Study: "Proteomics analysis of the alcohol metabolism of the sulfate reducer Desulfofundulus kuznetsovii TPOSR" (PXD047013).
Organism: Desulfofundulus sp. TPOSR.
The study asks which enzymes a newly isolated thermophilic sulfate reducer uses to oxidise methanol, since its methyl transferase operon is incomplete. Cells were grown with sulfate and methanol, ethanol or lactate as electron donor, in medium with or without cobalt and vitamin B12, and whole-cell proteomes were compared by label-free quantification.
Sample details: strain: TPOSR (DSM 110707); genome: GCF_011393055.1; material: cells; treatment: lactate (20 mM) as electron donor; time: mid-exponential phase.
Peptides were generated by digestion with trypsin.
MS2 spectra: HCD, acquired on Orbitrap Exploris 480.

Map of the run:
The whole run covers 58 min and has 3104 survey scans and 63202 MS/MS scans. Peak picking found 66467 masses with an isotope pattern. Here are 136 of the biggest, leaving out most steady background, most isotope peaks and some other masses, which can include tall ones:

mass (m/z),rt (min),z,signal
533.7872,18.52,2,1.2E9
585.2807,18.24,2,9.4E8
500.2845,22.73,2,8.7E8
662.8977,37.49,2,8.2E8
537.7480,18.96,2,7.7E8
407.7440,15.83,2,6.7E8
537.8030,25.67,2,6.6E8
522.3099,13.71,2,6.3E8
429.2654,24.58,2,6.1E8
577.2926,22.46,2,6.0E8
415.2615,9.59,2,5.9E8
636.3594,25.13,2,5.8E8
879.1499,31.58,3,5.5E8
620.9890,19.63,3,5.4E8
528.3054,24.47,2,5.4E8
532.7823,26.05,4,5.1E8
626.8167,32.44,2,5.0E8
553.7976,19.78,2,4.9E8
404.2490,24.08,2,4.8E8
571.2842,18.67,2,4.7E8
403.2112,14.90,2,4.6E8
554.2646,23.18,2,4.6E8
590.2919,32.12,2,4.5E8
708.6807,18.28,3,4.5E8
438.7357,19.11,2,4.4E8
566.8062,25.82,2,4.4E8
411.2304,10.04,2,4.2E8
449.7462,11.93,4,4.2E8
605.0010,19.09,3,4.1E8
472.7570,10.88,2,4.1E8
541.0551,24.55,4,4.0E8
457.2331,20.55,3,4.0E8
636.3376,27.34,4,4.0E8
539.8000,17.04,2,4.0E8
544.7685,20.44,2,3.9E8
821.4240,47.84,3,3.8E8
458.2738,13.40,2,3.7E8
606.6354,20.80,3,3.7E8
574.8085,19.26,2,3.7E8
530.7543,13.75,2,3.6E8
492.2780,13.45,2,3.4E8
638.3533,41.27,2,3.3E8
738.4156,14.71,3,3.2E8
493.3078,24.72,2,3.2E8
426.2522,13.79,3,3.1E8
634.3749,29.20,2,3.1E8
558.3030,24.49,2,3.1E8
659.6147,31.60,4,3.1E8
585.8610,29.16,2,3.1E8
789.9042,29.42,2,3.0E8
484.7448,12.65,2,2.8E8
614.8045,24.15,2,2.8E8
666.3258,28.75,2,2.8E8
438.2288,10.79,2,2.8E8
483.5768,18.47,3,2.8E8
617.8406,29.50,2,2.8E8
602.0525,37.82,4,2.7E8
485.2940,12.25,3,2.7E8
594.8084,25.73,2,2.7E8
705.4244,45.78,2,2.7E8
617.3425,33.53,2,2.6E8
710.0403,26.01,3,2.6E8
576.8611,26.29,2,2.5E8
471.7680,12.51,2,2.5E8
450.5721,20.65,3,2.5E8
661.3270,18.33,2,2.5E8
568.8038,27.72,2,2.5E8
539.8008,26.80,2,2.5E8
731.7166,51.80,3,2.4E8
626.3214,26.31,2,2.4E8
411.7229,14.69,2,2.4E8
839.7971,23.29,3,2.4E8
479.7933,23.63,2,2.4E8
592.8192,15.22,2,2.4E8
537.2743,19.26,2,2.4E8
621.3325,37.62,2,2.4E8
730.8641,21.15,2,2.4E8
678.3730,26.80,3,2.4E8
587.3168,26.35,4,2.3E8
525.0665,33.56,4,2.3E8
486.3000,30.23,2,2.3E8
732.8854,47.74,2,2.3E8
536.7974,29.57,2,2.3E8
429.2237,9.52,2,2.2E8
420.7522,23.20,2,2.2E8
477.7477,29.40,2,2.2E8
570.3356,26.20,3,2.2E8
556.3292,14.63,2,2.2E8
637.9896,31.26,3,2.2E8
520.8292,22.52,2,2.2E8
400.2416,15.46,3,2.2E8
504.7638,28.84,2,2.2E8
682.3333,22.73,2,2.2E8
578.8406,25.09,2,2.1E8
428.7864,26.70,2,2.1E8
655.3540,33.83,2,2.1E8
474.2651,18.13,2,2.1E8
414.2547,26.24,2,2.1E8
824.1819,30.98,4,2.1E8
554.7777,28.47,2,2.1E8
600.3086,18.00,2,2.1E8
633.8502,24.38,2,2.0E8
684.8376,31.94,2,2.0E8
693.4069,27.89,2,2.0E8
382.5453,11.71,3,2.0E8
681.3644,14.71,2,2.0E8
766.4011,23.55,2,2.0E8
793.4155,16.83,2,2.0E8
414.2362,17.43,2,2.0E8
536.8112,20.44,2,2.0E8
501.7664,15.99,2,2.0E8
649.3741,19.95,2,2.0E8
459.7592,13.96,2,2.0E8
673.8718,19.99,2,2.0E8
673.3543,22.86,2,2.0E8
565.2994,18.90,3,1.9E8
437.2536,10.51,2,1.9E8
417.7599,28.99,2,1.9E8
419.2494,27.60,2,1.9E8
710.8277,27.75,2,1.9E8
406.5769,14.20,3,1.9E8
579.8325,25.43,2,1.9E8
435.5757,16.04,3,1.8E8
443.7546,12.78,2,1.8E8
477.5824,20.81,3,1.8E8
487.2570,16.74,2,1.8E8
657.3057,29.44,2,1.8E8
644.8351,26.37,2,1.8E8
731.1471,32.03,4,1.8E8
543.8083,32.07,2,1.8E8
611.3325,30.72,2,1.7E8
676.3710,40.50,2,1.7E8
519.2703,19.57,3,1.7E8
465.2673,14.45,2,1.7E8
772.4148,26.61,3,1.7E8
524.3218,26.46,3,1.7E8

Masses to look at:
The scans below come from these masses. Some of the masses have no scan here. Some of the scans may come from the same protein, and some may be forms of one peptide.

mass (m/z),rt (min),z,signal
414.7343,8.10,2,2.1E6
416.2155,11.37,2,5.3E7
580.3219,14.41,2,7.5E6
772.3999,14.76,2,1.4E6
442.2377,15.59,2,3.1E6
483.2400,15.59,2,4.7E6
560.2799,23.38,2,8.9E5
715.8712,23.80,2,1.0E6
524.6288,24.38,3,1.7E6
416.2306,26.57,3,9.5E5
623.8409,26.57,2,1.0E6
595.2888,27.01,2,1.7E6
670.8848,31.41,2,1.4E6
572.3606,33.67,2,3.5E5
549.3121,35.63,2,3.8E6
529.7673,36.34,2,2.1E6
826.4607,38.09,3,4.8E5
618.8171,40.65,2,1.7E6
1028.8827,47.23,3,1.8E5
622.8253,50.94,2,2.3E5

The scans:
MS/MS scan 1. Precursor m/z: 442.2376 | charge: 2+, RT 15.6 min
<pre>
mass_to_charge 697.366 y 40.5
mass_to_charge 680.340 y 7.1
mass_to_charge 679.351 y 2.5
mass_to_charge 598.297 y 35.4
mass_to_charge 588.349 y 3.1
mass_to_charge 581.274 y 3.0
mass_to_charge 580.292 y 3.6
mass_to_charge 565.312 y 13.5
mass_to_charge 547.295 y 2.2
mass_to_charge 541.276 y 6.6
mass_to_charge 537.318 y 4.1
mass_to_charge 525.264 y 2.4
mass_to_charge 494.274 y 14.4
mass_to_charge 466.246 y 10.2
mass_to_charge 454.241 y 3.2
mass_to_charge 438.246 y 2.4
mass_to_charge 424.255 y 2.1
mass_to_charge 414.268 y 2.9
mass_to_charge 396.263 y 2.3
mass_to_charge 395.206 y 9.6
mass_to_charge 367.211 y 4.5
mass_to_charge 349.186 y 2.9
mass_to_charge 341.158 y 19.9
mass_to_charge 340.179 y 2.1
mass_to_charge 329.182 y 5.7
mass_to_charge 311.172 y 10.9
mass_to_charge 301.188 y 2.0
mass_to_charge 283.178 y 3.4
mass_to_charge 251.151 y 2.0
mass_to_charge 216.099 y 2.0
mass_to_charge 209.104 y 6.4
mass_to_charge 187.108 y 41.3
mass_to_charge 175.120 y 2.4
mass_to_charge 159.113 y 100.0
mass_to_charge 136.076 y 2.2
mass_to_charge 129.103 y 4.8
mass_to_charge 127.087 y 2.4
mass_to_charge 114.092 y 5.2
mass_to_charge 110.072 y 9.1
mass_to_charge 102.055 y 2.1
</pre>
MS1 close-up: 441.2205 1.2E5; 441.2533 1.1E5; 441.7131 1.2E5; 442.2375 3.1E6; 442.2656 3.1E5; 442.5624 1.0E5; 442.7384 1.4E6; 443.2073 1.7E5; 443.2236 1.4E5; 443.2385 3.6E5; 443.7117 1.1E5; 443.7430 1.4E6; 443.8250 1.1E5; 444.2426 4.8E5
Proposed sequence: SVVGSLHAN [99%]
Source protein: Fe-S oxidoreductase (SAMN02745219_03061, A0A1M6L5A7, Desulfofundulus thermosubterraneus)
Peak identities: 159.113 -> a(2), 187.108 -> b(2), 697.366 -> y(7), 598.297 -> y(6), 341.158 -> y(3), 395.206 -> internal-GSLH, 110.072 -> immonium H, 680.340 -> y(7)-NH3, 541.276 -> y(5), 209.104 -> internal-HA, 580.292 -> y(6)-H2O, 454.241 -> y(4), 581.274 -> y(6)-NH3, 349.186 -> y(7)++, 679.351 -> y(7)-H2O, 340.179 -> y(7)-H2O++, 251.151 -> internal-LH

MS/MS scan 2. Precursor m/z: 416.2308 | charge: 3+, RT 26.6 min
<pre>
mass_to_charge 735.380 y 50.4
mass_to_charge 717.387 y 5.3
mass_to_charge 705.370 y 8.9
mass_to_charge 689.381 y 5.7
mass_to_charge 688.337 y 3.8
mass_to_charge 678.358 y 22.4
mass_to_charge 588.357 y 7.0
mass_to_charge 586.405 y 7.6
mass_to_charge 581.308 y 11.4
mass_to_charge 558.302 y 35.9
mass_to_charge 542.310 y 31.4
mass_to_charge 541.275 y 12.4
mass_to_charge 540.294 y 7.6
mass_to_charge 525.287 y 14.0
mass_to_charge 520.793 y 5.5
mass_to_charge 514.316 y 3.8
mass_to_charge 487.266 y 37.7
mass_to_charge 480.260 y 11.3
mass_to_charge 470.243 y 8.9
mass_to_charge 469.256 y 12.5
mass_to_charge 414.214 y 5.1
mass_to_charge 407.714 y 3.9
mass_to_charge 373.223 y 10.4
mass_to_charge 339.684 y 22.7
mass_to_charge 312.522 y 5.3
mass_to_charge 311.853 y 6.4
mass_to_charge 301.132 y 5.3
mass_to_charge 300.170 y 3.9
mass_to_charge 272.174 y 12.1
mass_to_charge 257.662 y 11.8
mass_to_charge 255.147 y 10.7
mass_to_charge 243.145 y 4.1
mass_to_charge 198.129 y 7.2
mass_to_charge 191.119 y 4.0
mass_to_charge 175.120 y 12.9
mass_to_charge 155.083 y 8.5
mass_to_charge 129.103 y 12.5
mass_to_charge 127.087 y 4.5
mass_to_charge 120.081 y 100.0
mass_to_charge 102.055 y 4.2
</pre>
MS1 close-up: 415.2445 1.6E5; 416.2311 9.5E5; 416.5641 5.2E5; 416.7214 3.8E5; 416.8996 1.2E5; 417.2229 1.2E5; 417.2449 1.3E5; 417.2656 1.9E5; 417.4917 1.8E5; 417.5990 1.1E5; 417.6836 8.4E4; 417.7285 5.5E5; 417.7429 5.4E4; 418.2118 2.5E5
Proposed sequence: KNWLFANTPR [99%]
Source protein: Transposase (SAMN02745219_01524, A0A1M6FRJ3, Desulfofundulus thermosubterraneus)
Peak identities: 120.081 -> immonium F, 487.266 -> y(4), 558.302 -> y(5), 542.310 -> b(4), 525.287 -> b(4)-NH3, 175.120 -> y(1), 469.256 -> y(4)-H2O, 541.275 -> y(5)-NH3, 272.174 -> y(2), 255.147 -> y(2)-NH3, 373.223 -> y(3), 470.243 -> y(4)-NH3, 705.370 -> y(6), 540.294 -> y(5)-H2O, 689.381 -> b(5), 301.132 -> internal-NW, 414.214 -> internal-NWL, 243.145 -> b(2), 300.170 -> internal-WL, 688.337 -> y(6)-NH3, 514.316 -> a(4)

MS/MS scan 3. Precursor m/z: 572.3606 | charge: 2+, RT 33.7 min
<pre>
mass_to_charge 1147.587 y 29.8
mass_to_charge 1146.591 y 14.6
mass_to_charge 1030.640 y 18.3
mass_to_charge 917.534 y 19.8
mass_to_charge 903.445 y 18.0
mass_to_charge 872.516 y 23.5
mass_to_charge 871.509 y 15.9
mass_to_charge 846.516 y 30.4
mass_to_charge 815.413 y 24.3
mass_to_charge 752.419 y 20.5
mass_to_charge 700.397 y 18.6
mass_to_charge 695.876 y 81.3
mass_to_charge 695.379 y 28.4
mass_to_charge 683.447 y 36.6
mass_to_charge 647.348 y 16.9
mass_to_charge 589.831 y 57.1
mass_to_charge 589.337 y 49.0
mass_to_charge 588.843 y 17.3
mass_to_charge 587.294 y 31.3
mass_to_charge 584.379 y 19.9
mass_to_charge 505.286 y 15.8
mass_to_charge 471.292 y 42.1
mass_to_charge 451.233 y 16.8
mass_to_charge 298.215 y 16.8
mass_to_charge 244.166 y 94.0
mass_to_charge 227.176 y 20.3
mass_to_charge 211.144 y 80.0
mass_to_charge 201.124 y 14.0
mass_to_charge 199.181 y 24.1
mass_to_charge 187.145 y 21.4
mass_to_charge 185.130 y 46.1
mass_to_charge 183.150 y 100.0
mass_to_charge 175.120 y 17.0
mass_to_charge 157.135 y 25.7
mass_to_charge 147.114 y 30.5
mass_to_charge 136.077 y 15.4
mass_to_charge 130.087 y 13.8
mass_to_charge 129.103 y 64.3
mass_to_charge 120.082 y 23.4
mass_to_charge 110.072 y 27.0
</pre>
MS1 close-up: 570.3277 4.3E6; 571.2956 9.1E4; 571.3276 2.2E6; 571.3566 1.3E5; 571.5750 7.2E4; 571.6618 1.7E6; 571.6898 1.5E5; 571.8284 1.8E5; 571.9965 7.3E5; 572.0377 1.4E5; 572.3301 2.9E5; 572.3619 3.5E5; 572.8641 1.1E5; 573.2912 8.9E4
Proposed sequence: IALYVLPVGAK [98%]
Source protein: NADH-quinone oxidoreductase subunit M (SAMN02745219_02988, A0A1M6KW85, Desulfofundulus thermosubterraneus)
Peak identities: 129.103 -> y(1)-H2O, 185.130 -> b(2), 471.292 -> y(5), 683.447 -> y(7), 147.114 -> y(1), 846.516 -> y(8), 157.135 -> a(2), 584.379 -> y(6), 1030.640 -> y(10), 298.215 -> b(3), 136.077 -> immonium Y, 201.124 -> y(2)-NH3, 130.087 -> y(1)-NH3

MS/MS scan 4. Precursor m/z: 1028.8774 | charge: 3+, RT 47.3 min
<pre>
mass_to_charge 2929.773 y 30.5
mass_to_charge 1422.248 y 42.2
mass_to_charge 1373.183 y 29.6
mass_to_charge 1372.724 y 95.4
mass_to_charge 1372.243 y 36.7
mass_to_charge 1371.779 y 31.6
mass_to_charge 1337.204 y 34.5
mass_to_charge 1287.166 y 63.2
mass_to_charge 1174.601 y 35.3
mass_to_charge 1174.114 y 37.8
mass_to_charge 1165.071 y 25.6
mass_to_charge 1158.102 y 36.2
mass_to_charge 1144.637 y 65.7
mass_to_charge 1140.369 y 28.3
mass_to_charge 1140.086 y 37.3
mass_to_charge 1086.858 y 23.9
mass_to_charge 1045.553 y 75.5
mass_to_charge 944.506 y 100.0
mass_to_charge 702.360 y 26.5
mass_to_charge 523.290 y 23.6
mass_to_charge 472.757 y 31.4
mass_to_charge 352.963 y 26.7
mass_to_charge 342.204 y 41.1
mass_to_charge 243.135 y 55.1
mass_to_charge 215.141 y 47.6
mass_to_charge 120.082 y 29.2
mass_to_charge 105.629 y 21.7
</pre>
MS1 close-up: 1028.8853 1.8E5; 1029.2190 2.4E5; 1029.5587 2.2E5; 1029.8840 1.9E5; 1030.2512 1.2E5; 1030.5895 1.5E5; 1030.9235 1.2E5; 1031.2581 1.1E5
Proposed sequence: EIVAVNIEALNRFEDGAVVTPETLLSER [60%]
Source protein: Large ribosomal subunit protein uL15 (rplO, A0A1M6G9G5, Desulfofundulus thermosubterraneus), if the peptide is right
Peak identities: 944.506 -> y(8), 1045.553 -> y(9), 1144.637 -> y(10), 1287.166 -> y(23)++, 243.135 -> b(2), 215.141 -> a(2), 342.204 -> b(3), 1372.243 -> y(25)++, 1371.779 -> y(13), 472.757 -> y(8)++, 120.082 -> immonium F, 1165.071 -> y(21)-NH3++, 523.290 -> y(9)++

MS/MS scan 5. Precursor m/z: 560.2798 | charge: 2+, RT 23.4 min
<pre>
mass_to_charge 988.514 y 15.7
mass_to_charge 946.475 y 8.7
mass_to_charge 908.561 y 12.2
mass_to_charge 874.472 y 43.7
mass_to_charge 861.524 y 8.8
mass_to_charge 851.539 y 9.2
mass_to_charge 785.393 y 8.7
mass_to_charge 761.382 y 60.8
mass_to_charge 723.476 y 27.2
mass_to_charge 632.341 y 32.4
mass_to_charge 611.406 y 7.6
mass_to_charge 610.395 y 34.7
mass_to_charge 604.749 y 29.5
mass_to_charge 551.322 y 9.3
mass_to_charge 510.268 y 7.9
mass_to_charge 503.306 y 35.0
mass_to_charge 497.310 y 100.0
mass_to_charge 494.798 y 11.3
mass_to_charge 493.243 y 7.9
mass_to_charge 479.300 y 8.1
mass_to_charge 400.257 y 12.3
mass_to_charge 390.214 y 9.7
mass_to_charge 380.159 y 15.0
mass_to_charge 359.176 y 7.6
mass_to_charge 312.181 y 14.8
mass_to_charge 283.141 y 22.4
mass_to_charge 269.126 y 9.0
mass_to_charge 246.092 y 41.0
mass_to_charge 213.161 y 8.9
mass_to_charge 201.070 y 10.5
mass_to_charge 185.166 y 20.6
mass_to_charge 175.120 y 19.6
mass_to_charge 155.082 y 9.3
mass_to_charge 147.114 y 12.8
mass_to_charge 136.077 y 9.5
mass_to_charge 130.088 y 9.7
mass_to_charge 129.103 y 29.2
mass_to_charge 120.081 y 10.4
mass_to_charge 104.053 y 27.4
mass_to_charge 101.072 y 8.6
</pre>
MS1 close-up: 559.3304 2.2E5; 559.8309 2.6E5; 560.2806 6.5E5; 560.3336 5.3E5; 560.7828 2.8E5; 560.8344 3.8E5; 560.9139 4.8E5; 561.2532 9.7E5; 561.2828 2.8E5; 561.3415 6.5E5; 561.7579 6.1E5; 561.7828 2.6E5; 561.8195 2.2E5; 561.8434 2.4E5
Proposed sequence: MNIEELQSR [99%]
Source protein: Transposase (SAMN02745219_01524, A0A1M6FRJ3, Desulfofundulus thermosubterraneus)
Peak identities: 761.382 -> y(6), 874.472 -> y(7), 246.092 -> b(2), 503.306 -> y(4), 632.341 -> y(5), 104.053 -> immonium M, 175.120 -> y(1), 988.514 -> y(8), 390.214 -> y(3), 101.072 -> immonium Q, 359.176 -> b(3)

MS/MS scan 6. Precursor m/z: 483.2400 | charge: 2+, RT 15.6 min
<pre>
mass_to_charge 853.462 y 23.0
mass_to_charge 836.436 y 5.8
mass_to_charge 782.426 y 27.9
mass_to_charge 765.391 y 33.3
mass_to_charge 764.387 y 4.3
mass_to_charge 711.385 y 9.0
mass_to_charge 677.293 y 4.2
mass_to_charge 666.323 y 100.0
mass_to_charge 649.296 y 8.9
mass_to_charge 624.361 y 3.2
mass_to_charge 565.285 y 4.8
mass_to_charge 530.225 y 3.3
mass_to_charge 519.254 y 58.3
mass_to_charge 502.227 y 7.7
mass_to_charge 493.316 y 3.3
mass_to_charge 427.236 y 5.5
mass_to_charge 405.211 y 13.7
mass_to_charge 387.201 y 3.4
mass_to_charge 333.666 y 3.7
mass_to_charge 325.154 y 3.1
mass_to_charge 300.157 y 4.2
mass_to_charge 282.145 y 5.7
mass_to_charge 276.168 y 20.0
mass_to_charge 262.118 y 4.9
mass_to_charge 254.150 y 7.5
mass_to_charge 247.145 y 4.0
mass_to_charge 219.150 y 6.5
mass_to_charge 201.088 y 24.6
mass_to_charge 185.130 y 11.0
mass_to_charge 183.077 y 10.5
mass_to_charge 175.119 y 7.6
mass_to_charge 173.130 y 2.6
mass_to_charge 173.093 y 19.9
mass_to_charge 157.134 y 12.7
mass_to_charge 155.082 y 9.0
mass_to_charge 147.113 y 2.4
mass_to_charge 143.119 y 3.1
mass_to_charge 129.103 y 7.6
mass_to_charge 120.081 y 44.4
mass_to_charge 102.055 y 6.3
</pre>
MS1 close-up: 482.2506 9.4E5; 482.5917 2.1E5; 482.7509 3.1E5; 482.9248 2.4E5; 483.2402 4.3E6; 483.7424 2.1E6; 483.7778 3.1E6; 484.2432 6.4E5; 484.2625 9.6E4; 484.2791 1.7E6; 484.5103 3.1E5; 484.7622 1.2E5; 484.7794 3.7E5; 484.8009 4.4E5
Proposed sequence: EAVFNETR [99%]
Source protein: UDP-N-acetylglucosamine 2-epimerase (non-hydrolyzing) (SAMN02745219_02058, A0A1M6HN96, Desulfofundulus thermosubterraneus)
Peak identities: 666.323 -> y(5), 519.254 -> y(4), 120.081 -> immonium F, 765.391 -> y(6), 201.088 -> b(2), 276.168 -> y(2), 173.093 -> a(2), 405.211 -> y(3), 183.077 -> b(2)-H2O, 649.296 -> y(5)-NH3, 502.227 -> y(4)-NH3, 175.119 -> y(1), 219.150 -> internal-VF-CO, 102.055 -> a(1), 836.436 -> y(7), 282.145 -> b(3)-H2O, 262.118 -> internal-FN, 300.157 -> b(3), 247.145 -> internal-VF, 333.666 -> y(5)++, 387.201 -> y(3)-H2O, 325.154 -> y(5)-NH3++
Likely co-fragmented peptide: IAASMAFKK (2+), giving 147.113 -> y(1), 185.130 -> b(2), 493.316 -> y(4), 624.361 -> y(5), 711.385 -> y(6), 782.426 -> y(7), 853.462 -> y(8)

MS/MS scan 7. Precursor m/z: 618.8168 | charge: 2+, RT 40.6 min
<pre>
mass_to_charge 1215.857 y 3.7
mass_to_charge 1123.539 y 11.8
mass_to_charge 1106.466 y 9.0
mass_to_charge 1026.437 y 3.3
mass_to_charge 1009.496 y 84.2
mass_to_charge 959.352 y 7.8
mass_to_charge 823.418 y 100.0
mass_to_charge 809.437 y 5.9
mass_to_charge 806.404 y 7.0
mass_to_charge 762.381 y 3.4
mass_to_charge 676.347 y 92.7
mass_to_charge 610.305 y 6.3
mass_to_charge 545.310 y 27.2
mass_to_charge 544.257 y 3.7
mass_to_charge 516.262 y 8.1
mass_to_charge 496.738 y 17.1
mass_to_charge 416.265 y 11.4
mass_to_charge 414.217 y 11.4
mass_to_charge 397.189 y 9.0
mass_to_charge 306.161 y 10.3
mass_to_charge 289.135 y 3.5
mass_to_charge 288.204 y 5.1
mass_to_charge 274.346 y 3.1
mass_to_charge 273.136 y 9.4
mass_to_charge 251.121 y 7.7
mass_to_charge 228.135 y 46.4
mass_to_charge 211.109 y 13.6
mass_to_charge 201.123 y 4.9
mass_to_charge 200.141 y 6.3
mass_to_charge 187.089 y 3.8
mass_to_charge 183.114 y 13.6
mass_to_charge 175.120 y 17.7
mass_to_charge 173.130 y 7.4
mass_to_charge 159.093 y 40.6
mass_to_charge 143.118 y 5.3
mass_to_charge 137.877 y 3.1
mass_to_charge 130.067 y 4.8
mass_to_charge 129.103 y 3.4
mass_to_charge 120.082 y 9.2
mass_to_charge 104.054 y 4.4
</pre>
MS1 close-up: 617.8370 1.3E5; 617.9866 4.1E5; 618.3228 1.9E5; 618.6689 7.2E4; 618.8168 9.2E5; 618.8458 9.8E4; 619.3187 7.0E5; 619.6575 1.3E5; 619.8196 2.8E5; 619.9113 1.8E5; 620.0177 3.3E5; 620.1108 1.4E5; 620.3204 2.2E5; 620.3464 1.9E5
Proposed sequence: LNWFMEQLR [99%]
Source protein: Transposase (SAMN02745219_01524, A0A1M6FRJ3, Desulfofundulus thermosubterraneus)
Peak identities: 823.418 -> y(6), 676.347 -> y(5), 1009.496 -> y(7), 228.135 -> b(2), 159.093 -> immonium W, 545.310 -> y(4), 175.120 -> y(1), 496.738 -> y(7)-NH3++, 211.109 -> b(2)-NH3, 1123.539 -> y(8), 416.265 -> y(3), 414.217 -> b(3), 120.082 -> immonium F, 397.189 -> b(3)-NH3, 200.141 -> a(2), 610.305 -> precursor-NH3++, 288.204 -> y(2), 104.054 -> immonium M, 544.257 -> b(4)-NH3

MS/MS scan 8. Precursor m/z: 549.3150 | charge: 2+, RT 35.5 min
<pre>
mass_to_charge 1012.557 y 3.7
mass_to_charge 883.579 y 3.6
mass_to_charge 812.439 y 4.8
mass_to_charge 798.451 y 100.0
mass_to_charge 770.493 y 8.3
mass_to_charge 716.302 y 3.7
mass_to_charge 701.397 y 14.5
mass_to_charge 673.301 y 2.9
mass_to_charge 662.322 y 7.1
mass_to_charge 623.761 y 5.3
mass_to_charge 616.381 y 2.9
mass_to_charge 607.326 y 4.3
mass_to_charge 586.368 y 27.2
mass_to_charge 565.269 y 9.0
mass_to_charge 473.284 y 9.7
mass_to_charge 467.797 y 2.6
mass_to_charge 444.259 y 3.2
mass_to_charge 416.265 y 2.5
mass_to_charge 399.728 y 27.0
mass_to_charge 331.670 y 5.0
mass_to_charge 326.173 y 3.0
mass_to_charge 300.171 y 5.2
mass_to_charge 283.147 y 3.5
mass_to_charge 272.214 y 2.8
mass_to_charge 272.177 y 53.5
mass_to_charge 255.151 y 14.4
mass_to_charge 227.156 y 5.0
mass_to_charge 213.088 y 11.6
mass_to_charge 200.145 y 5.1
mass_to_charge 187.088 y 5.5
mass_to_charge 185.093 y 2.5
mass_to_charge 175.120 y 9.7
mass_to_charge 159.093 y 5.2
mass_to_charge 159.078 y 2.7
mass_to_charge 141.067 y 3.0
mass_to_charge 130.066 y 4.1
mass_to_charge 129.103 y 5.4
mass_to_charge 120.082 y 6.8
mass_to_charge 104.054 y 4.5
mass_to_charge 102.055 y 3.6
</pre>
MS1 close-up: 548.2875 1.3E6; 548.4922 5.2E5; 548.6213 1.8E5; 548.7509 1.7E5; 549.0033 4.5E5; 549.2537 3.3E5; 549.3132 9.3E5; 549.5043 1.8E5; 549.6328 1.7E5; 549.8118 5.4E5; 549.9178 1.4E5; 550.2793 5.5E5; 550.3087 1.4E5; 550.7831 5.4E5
Proposed sequence: WIPDLGGLAR [90%]
Source protein: NADH-quinone oxidoreductase subunit M (SAMN02745219_02988, A0A1M6KW85, Desulfofundulus thermosubterraneus)
Peak identities: 798.451 -> y(8), 272.177 -> a(2), 586.368 -> y(6), 399.728 -> y(8)++, 701.397 -> y(7), 213.088 -> internal-PD, 473.284 -> y(5), 175.120 -> y(1), 159.093 -> immonium W, 300.171 -> b(2), 607.326 -> b(5)-H2O, 326.173 -> internal-IPD, 185.093 -> internal-PD-CO, 416.265 -> y(4)

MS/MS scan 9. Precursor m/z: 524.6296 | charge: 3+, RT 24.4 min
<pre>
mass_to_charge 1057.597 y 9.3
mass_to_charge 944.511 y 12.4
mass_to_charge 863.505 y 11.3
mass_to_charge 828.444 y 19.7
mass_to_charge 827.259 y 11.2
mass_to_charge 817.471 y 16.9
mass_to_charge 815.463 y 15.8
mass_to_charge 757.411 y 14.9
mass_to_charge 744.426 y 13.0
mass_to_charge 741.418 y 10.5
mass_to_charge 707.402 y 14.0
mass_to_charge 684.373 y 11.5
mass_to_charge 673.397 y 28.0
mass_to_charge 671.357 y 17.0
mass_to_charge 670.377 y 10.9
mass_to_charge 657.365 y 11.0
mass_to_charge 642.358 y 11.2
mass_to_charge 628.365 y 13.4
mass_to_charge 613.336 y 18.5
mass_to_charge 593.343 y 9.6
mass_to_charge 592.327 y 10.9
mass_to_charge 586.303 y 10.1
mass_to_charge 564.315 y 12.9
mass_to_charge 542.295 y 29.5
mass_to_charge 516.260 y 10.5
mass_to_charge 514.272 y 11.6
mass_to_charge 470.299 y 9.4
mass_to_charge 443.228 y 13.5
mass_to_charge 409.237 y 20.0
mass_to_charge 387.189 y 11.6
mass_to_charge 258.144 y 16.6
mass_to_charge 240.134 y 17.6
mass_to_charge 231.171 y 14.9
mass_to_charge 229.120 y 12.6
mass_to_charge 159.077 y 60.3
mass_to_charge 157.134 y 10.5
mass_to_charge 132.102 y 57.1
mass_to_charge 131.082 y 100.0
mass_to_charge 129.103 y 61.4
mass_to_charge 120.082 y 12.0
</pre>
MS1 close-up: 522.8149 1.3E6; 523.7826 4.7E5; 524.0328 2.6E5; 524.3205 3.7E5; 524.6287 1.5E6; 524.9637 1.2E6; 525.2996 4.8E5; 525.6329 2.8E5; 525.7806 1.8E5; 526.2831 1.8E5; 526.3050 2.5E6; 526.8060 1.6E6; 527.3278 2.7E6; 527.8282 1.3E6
Proposed sequence: SAVEKIEAAGGKAEVI [99%]
Source protein: Large ribosomal subunit protein uL15 (rplO, A0A1M6G9G5, Desulfofundulus thermosubterraneus)
Peak identities: 131.082 -> a(2), 159.077 -> b(2), 132.102 -> y(1), 673.397 -> y(7), 828.444 -> b(8), 240.134 -> b(3)-H2O, 671.357 -> b(14)++, 258.144 -> b(3), 815.463 -> y(9), 757.411 -> b(7), 231.171 -> y(2), 707.402 -> y(14)++, 628.365 -> b(6), 744.426 -> y(8), 229.120 -> internal-VE, 944.511 -> y(10), 387.189 -> b(4), 593.343 -> y(12)++, 470.299 -> internal-VEKI, 1057.597 -> y(11)

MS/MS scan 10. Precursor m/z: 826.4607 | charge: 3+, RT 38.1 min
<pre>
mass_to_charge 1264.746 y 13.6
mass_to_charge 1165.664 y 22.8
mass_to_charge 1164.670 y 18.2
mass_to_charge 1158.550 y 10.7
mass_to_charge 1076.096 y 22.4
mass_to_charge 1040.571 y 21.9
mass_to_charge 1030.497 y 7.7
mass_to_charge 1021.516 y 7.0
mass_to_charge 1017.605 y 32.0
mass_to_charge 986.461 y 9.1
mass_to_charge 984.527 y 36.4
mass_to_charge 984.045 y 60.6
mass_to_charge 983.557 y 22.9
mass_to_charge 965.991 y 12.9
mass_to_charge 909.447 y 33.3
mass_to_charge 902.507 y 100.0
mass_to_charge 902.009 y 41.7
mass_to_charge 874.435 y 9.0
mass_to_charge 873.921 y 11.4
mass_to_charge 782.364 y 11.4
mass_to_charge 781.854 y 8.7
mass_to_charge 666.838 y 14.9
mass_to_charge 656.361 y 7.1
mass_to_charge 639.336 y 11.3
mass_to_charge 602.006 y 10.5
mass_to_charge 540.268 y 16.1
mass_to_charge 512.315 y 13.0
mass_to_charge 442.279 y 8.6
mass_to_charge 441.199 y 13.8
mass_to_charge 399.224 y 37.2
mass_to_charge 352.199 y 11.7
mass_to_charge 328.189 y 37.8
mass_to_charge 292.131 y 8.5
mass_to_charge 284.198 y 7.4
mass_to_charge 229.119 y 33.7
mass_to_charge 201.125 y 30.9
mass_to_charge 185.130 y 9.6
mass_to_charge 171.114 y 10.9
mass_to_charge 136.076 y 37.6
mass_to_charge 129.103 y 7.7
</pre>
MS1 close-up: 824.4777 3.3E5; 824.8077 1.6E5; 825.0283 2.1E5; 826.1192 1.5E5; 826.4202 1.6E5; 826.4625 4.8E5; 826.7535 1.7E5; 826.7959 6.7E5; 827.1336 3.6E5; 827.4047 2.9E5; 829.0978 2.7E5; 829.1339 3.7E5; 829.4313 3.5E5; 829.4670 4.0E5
Proposed sequence: DIVALYPDVEVVFPVHKNPAVR [90%]
Source protein: UDP-N-acetylglucosamine 2-epimerase (non-hydrolyzing) (SAMN02745219_02058, A0A1M6HN96, Desulfofundulus thermosubterraneus)
Peak identities: 902.009 -> y(16)++, 328.189 -> b(3), 136.076 -> immonium Y, 399.224 -> b(4), 229.119 -> b(2), 1017.605 -> y(9), 201.125 -> a(2), 983.557 -> y(17)++, 1165.664 -> y(10) 13C, 1164.670 -> y(10), 540.268 -> internal-PDVEV, 441.199 -> internal-PDVE, 512.315 -> b(5), 639.336 -> internal-PDVEVV, 442.279 -> y(4), 284.198 -> internal-IVA

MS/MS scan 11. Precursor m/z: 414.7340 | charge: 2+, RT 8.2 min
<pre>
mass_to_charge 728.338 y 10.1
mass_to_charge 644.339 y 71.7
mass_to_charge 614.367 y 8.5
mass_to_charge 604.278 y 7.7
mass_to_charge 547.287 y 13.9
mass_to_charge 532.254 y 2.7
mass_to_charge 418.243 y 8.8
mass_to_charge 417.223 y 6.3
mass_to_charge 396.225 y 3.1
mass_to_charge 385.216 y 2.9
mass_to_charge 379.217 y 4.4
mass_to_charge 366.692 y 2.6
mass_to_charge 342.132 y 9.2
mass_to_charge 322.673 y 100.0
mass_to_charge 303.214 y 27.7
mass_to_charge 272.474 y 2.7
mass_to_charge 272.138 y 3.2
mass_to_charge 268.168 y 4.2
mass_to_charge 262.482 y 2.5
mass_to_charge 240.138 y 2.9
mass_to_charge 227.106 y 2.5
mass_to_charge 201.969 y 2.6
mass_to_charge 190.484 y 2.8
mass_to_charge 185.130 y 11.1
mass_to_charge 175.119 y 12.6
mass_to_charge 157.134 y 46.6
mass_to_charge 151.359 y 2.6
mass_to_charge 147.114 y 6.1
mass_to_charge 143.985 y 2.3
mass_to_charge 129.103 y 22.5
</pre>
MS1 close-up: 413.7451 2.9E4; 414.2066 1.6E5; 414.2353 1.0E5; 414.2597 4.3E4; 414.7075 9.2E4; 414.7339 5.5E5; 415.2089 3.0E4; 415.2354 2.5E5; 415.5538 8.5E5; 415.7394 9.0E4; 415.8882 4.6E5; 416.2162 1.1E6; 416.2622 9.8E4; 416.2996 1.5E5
Proposed sequence: ALPEDKR [98%]
Source protein: Transposase (SAMN02745219_01524, A0A1M6FRJ3, Desulfofundulus thermosubterraneus)
Peak identities: 322.673 -> y(5)++, 644.339 -> y(5), 157.134 -> a(2), 303.214 -> y(2), 547.287 -> y(4), 175.119 -> y(1), 185.130 -> b(2), 342.132 -> internal-PED, 418.243 -> y(3), 379.217 -> y(6)++, 227.106 -> internal-PE

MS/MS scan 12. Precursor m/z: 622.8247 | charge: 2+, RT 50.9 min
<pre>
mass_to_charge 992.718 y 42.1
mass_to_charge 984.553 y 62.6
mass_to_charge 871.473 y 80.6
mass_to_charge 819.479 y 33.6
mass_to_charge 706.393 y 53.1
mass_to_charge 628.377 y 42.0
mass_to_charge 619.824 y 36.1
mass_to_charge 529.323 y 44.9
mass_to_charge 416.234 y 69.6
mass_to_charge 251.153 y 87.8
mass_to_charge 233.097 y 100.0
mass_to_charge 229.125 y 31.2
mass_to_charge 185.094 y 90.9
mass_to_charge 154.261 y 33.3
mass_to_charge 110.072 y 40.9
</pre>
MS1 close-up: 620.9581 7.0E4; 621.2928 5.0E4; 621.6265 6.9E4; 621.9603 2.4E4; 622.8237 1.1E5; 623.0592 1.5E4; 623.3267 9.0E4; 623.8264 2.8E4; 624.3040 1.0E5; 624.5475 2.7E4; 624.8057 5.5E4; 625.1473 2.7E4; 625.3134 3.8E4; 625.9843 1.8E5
Proposed sequence: EMLDQVLHLF [99%]
Source protein: UDP-N-acetylglucosamine 2-epimerase (non-hydrolyzing) (SAMN02745219_02058, A0A1M6HN96, Desulfofundulus thermosubterraneus)
Peak identities: 233.097 -> a(2), 251.153 -> internal-LH, 871.473 -> y(7), 416.234 -> y(3), 984.553 -> y(8), 529.323 -> y(4), 628.377 -> y(5), 110.072 -> immonium H

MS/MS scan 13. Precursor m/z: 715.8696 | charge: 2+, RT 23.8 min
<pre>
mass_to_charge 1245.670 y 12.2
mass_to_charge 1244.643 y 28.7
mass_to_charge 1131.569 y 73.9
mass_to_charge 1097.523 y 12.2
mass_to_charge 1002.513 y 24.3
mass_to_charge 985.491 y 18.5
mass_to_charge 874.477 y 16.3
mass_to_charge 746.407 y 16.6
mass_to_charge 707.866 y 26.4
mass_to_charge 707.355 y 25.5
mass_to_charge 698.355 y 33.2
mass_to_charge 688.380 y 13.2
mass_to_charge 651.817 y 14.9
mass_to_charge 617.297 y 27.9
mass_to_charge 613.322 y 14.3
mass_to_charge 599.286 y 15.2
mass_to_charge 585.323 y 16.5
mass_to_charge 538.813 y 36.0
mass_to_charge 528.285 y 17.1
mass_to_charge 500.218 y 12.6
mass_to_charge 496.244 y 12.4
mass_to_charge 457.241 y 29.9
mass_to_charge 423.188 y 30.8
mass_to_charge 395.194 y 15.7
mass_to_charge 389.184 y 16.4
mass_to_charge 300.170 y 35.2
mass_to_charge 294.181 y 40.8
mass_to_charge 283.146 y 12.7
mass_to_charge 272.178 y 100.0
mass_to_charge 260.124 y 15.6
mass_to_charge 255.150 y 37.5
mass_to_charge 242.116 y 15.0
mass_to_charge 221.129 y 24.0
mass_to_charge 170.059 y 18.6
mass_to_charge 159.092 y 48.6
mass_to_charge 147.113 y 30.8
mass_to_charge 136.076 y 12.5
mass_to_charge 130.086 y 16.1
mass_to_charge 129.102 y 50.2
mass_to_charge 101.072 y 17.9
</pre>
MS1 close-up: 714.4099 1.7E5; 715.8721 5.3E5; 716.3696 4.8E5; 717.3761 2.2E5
Proposed sequence: WLEQQNAELTAK [99%]
Source protein: Transposase (SAMN02745219_01524, A0A1M6FRJ3, Desulfofundulus thermosubterraneus)
Peak identities: 272.178 -> a(2), 1131.569 -> y(10), 129.102 -> y(1)-H2O, 159.092 -> immonium W, 300.170 -> b(2), 147.113 -> y(1), 1244.643 -> y(11), 707.355 -> precursor-NH3++, 1002.513 -> y(9), 985.491 -> y(9)-NH3, 101.072 -> immonium Q, 746.407 -> y(7), 874.477 -> y(8), 130.086 -> y(1)-NH3

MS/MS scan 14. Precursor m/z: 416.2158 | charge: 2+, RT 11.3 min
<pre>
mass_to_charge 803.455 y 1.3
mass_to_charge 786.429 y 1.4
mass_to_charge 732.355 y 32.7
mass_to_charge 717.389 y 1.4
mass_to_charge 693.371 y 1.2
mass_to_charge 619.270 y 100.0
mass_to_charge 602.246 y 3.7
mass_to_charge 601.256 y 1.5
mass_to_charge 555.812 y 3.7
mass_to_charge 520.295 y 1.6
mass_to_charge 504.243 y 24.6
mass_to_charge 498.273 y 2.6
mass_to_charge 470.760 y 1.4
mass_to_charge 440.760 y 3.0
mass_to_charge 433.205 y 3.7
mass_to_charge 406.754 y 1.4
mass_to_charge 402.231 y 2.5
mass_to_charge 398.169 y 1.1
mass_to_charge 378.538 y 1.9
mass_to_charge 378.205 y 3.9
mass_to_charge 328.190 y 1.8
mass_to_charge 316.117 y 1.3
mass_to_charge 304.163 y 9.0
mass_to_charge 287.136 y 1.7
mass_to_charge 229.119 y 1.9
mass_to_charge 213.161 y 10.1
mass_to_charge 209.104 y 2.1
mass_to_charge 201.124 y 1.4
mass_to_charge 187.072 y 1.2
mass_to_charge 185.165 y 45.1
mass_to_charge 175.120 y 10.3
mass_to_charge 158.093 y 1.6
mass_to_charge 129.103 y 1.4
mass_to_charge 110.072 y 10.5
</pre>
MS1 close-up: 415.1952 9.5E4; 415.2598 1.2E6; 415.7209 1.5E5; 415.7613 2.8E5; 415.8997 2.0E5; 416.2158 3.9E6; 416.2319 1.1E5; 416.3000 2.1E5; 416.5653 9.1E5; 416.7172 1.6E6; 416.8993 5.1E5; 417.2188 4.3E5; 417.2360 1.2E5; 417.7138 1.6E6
Proposed sequence: VLDAEER [99%]
Source protein: Fe-S oxidoreductase (SAMN02745219_03061, A0A1M6L5A7, Desulfofundulus thermosubterraneus)
Peak identities: 619.270 -> y(5), 185.165 -> a(2), 732.355 -> y(6), 504.243 -> y(4), 175.120 -> y(1), 213.161 -> b(2), 304.163 -> y(2), 602.246 -> y(5)-NH3, 433.205 -> y(3), 229.119 -> internal-LD, 328.190 -> b(3), 287.136 -> y(2)-NH3, 158.093 -> y(1)-NH3, 601.256 -> y(5)-H2O, 201.124 -> internal-LD-CO, 316.117 -> internal-DAE, 187.072 -> internal-DA

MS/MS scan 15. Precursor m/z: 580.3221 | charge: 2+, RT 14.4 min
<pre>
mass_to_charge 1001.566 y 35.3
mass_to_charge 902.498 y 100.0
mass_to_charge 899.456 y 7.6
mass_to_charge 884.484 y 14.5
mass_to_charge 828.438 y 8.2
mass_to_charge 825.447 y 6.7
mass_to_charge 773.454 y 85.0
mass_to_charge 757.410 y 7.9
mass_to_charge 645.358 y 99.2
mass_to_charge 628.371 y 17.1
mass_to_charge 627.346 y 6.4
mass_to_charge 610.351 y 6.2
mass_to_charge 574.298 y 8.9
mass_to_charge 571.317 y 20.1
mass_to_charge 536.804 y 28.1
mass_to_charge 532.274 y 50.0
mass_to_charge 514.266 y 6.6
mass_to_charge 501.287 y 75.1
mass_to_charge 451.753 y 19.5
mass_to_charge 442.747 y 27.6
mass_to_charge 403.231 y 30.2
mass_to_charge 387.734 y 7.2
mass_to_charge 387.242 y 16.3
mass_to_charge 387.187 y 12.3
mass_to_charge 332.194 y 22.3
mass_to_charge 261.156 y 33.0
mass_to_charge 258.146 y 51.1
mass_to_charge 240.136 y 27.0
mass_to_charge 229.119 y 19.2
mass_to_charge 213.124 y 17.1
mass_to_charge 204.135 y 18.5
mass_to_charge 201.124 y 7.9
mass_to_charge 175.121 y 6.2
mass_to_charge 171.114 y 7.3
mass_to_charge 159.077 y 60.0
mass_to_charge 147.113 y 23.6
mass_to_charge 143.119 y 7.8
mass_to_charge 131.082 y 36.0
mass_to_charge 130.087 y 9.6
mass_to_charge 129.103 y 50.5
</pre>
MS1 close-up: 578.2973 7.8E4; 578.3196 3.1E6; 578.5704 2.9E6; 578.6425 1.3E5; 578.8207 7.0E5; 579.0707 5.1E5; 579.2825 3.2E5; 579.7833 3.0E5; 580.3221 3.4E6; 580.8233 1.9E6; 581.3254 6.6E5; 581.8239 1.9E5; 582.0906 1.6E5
Against scan 9, the neutral mass is about 412.24 Da lighter. Recurring here: that scan's b(2), b(3), b(4), b(6) and b(7). Moved by the same mass: that scan's y(7) to 261.156 (y(3) here), y(8) to 332.194 (y(4) here), y(9) to 403.231 (y(5) here), y(10) to 532.274 (y(6) here), y(11) to 645.358 (y(7) here).
Proposed sequence: SAVEKIEAAGGK [99%]
Source protein: Large ribosomal subunit protein uL15 (rplO, A0A1M6G9G5, Desulfofundulus thermosubterraneus)
Peak identities: 902.498 -> y(9), 645.358 -> y(7), 773.454 -> y(8), 501.287 -> y(10)++, 159.077 -> b(2), 258.146 -> b(3), 129.103 -> y(1)-H2O, 532.274 -> y(6), 131.082 -> a(2), 1001.566 -> y(10), 261.156 -> y(3), 403.231 -> y(5), 536.804 -> y(11)++, 442.747 -> y(9)-H2O++, 240.136 -> b(3)-H2O, 147.113 -> y(1), 332.194 -> y(4), 571.317 -> precursor-H2O++, 451.753 -> y(9)++, 229.119 -> internal-VE, 204.135 -> y(2), 628.371 -> b(6), 884.484 -> y(9)-H2O, 387.187 -> b(4), 130.087 -> y(1)-NH3, 201.124 -> internal-VE-CO, 757.410 -> b(7), 143.119 -> internal-AV-CO, 171.114 -> internal-AV, 514.266 -> y(6)-H2O, 627.346 -> y(7)-H2O

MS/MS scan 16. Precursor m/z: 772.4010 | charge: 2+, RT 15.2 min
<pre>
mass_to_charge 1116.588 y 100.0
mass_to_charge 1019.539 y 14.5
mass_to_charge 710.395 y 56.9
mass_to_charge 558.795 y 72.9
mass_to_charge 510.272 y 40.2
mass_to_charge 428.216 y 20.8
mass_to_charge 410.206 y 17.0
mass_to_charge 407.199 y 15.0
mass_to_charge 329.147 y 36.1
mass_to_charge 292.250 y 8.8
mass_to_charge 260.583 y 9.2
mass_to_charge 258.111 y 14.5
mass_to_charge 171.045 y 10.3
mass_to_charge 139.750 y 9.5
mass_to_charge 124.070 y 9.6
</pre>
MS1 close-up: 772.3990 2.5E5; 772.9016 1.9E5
Proposed sequence: unassigned

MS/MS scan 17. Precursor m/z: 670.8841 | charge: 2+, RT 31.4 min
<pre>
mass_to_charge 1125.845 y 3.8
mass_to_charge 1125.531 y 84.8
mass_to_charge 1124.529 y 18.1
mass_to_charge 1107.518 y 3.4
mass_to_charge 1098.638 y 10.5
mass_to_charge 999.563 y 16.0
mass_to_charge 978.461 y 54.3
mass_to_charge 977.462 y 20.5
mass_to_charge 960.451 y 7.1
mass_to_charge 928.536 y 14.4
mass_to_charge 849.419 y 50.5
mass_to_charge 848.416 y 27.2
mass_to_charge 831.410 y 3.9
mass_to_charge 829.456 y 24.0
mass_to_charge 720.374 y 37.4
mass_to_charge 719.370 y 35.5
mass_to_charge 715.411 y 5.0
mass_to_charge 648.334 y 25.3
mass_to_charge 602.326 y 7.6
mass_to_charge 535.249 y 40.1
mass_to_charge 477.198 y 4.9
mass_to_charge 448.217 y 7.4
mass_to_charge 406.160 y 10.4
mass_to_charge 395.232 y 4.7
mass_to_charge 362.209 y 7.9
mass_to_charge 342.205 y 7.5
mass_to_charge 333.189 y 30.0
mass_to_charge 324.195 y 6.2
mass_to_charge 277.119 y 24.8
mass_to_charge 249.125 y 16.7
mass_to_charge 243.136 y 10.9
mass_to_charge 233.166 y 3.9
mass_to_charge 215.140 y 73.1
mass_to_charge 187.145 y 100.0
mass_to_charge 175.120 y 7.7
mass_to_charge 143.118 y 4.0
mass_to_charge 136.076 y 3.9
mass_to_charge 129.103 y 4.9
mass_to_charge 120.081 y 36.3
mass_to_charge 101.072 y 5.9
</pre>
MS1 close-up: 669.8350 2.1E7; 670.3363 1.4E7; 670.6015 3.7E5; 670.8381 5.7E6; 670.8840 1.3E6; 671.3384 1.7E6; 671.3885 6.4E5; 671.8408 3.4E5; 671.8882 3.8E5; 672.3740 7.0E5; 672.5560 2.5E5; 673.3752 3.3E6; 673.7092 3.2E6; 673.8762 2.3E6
Proposed sequence: EIVAVNIEALNR [99%]
Source protein: Large ribosomal subunit protein uL15 (rplO, A0A1M6G9G5, Desulfofundulus thermosubterraneus)
Peak identities: 215.140 -> a(2), 829.456 -> y(7), 999.563 -> y(9), 928.536 -> y(8), 243.136 -> b(2), 1098.638 -> y(10), 175.120 -> y(1), 602.326 -> y(5), 342.205 -> b(3), 324.195 -> b(3)-H2O, 715.411 -> y(6), 395.232 -> b(4)-H2O

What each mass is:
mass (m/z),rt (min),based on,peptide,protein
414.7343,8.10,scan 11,ALPEDKR,Transposase (A0A1M6FRJ3)
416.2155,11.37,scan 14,VLDAEER,Fe-S oxidoreductase (A0A1M6L5A7)
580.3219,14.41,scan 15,SAVEKIEAAGGK,rplO
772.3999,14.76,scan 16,unknown,-
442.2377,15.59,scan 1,SVVGSLHAN,Fe-S oxidoreductase (A0A1M6L5A7)
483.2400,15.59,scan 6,EAVFNETR,UDP-N-acetylglucosamine 2-epimerase (non-hydrolyzing) (A0A1M6HN96)
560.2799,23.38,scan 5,MNIEELQSR,Transposase (A0A1M6FRJ3)
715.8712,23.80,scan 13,WLEQQNAELTAK,Transposase (A0A1M6FRJ3)
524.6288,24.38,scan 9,SAVEKIEAAGGKAEVI,rplO
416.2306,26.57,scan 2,KNWLFANTPR,Transposase (A0A1M6FRJ3)
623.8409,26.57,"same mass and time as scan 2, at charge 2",KNWLFANTPR,Transposase (A0A1M6FRJ3)
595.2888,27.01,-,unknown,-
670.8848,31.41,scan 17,EIVAVNIEALNR,rplO
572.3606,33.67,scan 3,IALYVLPVGAK,NADH-quinone oxidoreductase subunit M (A0A1M6KW85)
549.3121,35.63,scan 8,WIPDLGGLAR,NADH-quinone oxidoreductase subunit M (A0A1M6KW85)
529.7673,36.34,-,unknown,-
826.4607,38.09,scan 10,DIVALYPDVEVVFPVHKNPAVR,UDP-N-acetylglucosamine 2-epimerase (non-hydrolyzing) (A0A1M6HN96)
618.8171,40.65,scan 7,LNWFMEQLR,Transposase (A0A1M6FRJ3)
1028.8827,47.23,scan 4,EIVAVNIEALNRFEDGAVVTPETLLSER (uncertain),"rplO, if the peptide is right"
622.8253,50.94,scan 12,EMLDQVLHLF,UDP-N-acetylglucosamine 2-epimerase (non-hydrolyzing) (A0A1M6HN96)

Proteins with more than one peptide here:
- Scans 1 and 14: 2 peptides of Fe-S oxidoreductase (SAMN02745219_03061, A0A1M6L5A7, Desulfofundulus thermosubterraneus). These scans cover residues 113-121 and 339-345 of its 391 residues.
- Scans 2, 5, 7, 11 and 13: 5 peptides of Transposase (SAMN02745219_01524, A0A1M6FRJ3, Desulfofundulus thermosubterraneus). These scans cover residues 27-35, 45-65, 367-373 and 478-487 of its 549 residues.
- Scans 3 and 8: 2 peptides of NADH-quinone oxidoreductase subunit M (SAMN02745219_02988, A0A1M6KW85, Desulfofundulus thermosubterraneus). These scans cover residues 271-281 and 367-376 of its 505 residues.
- Scans 6, 10 and 12: 3 peptides of UDP-N-acetylglucosamine 2-epimerase (non-hydrolyzing) (SAMN02745219_02058, A0A1M6HN96, Desulfofundulus thermosubterraneus). These scans cover residues 43-52, 228-249 and 327-334 of its 381 residues.
- Scans 9, 15 and 17: 3 peptides of Large ribosomal subunit protein uL15 (rplO, A0A1M6G9G5, Desulfofundulus thermosubterraneus). These scans cover residues 75-86 and 133-148 of its 148 residues. Scan 4 may belong here too.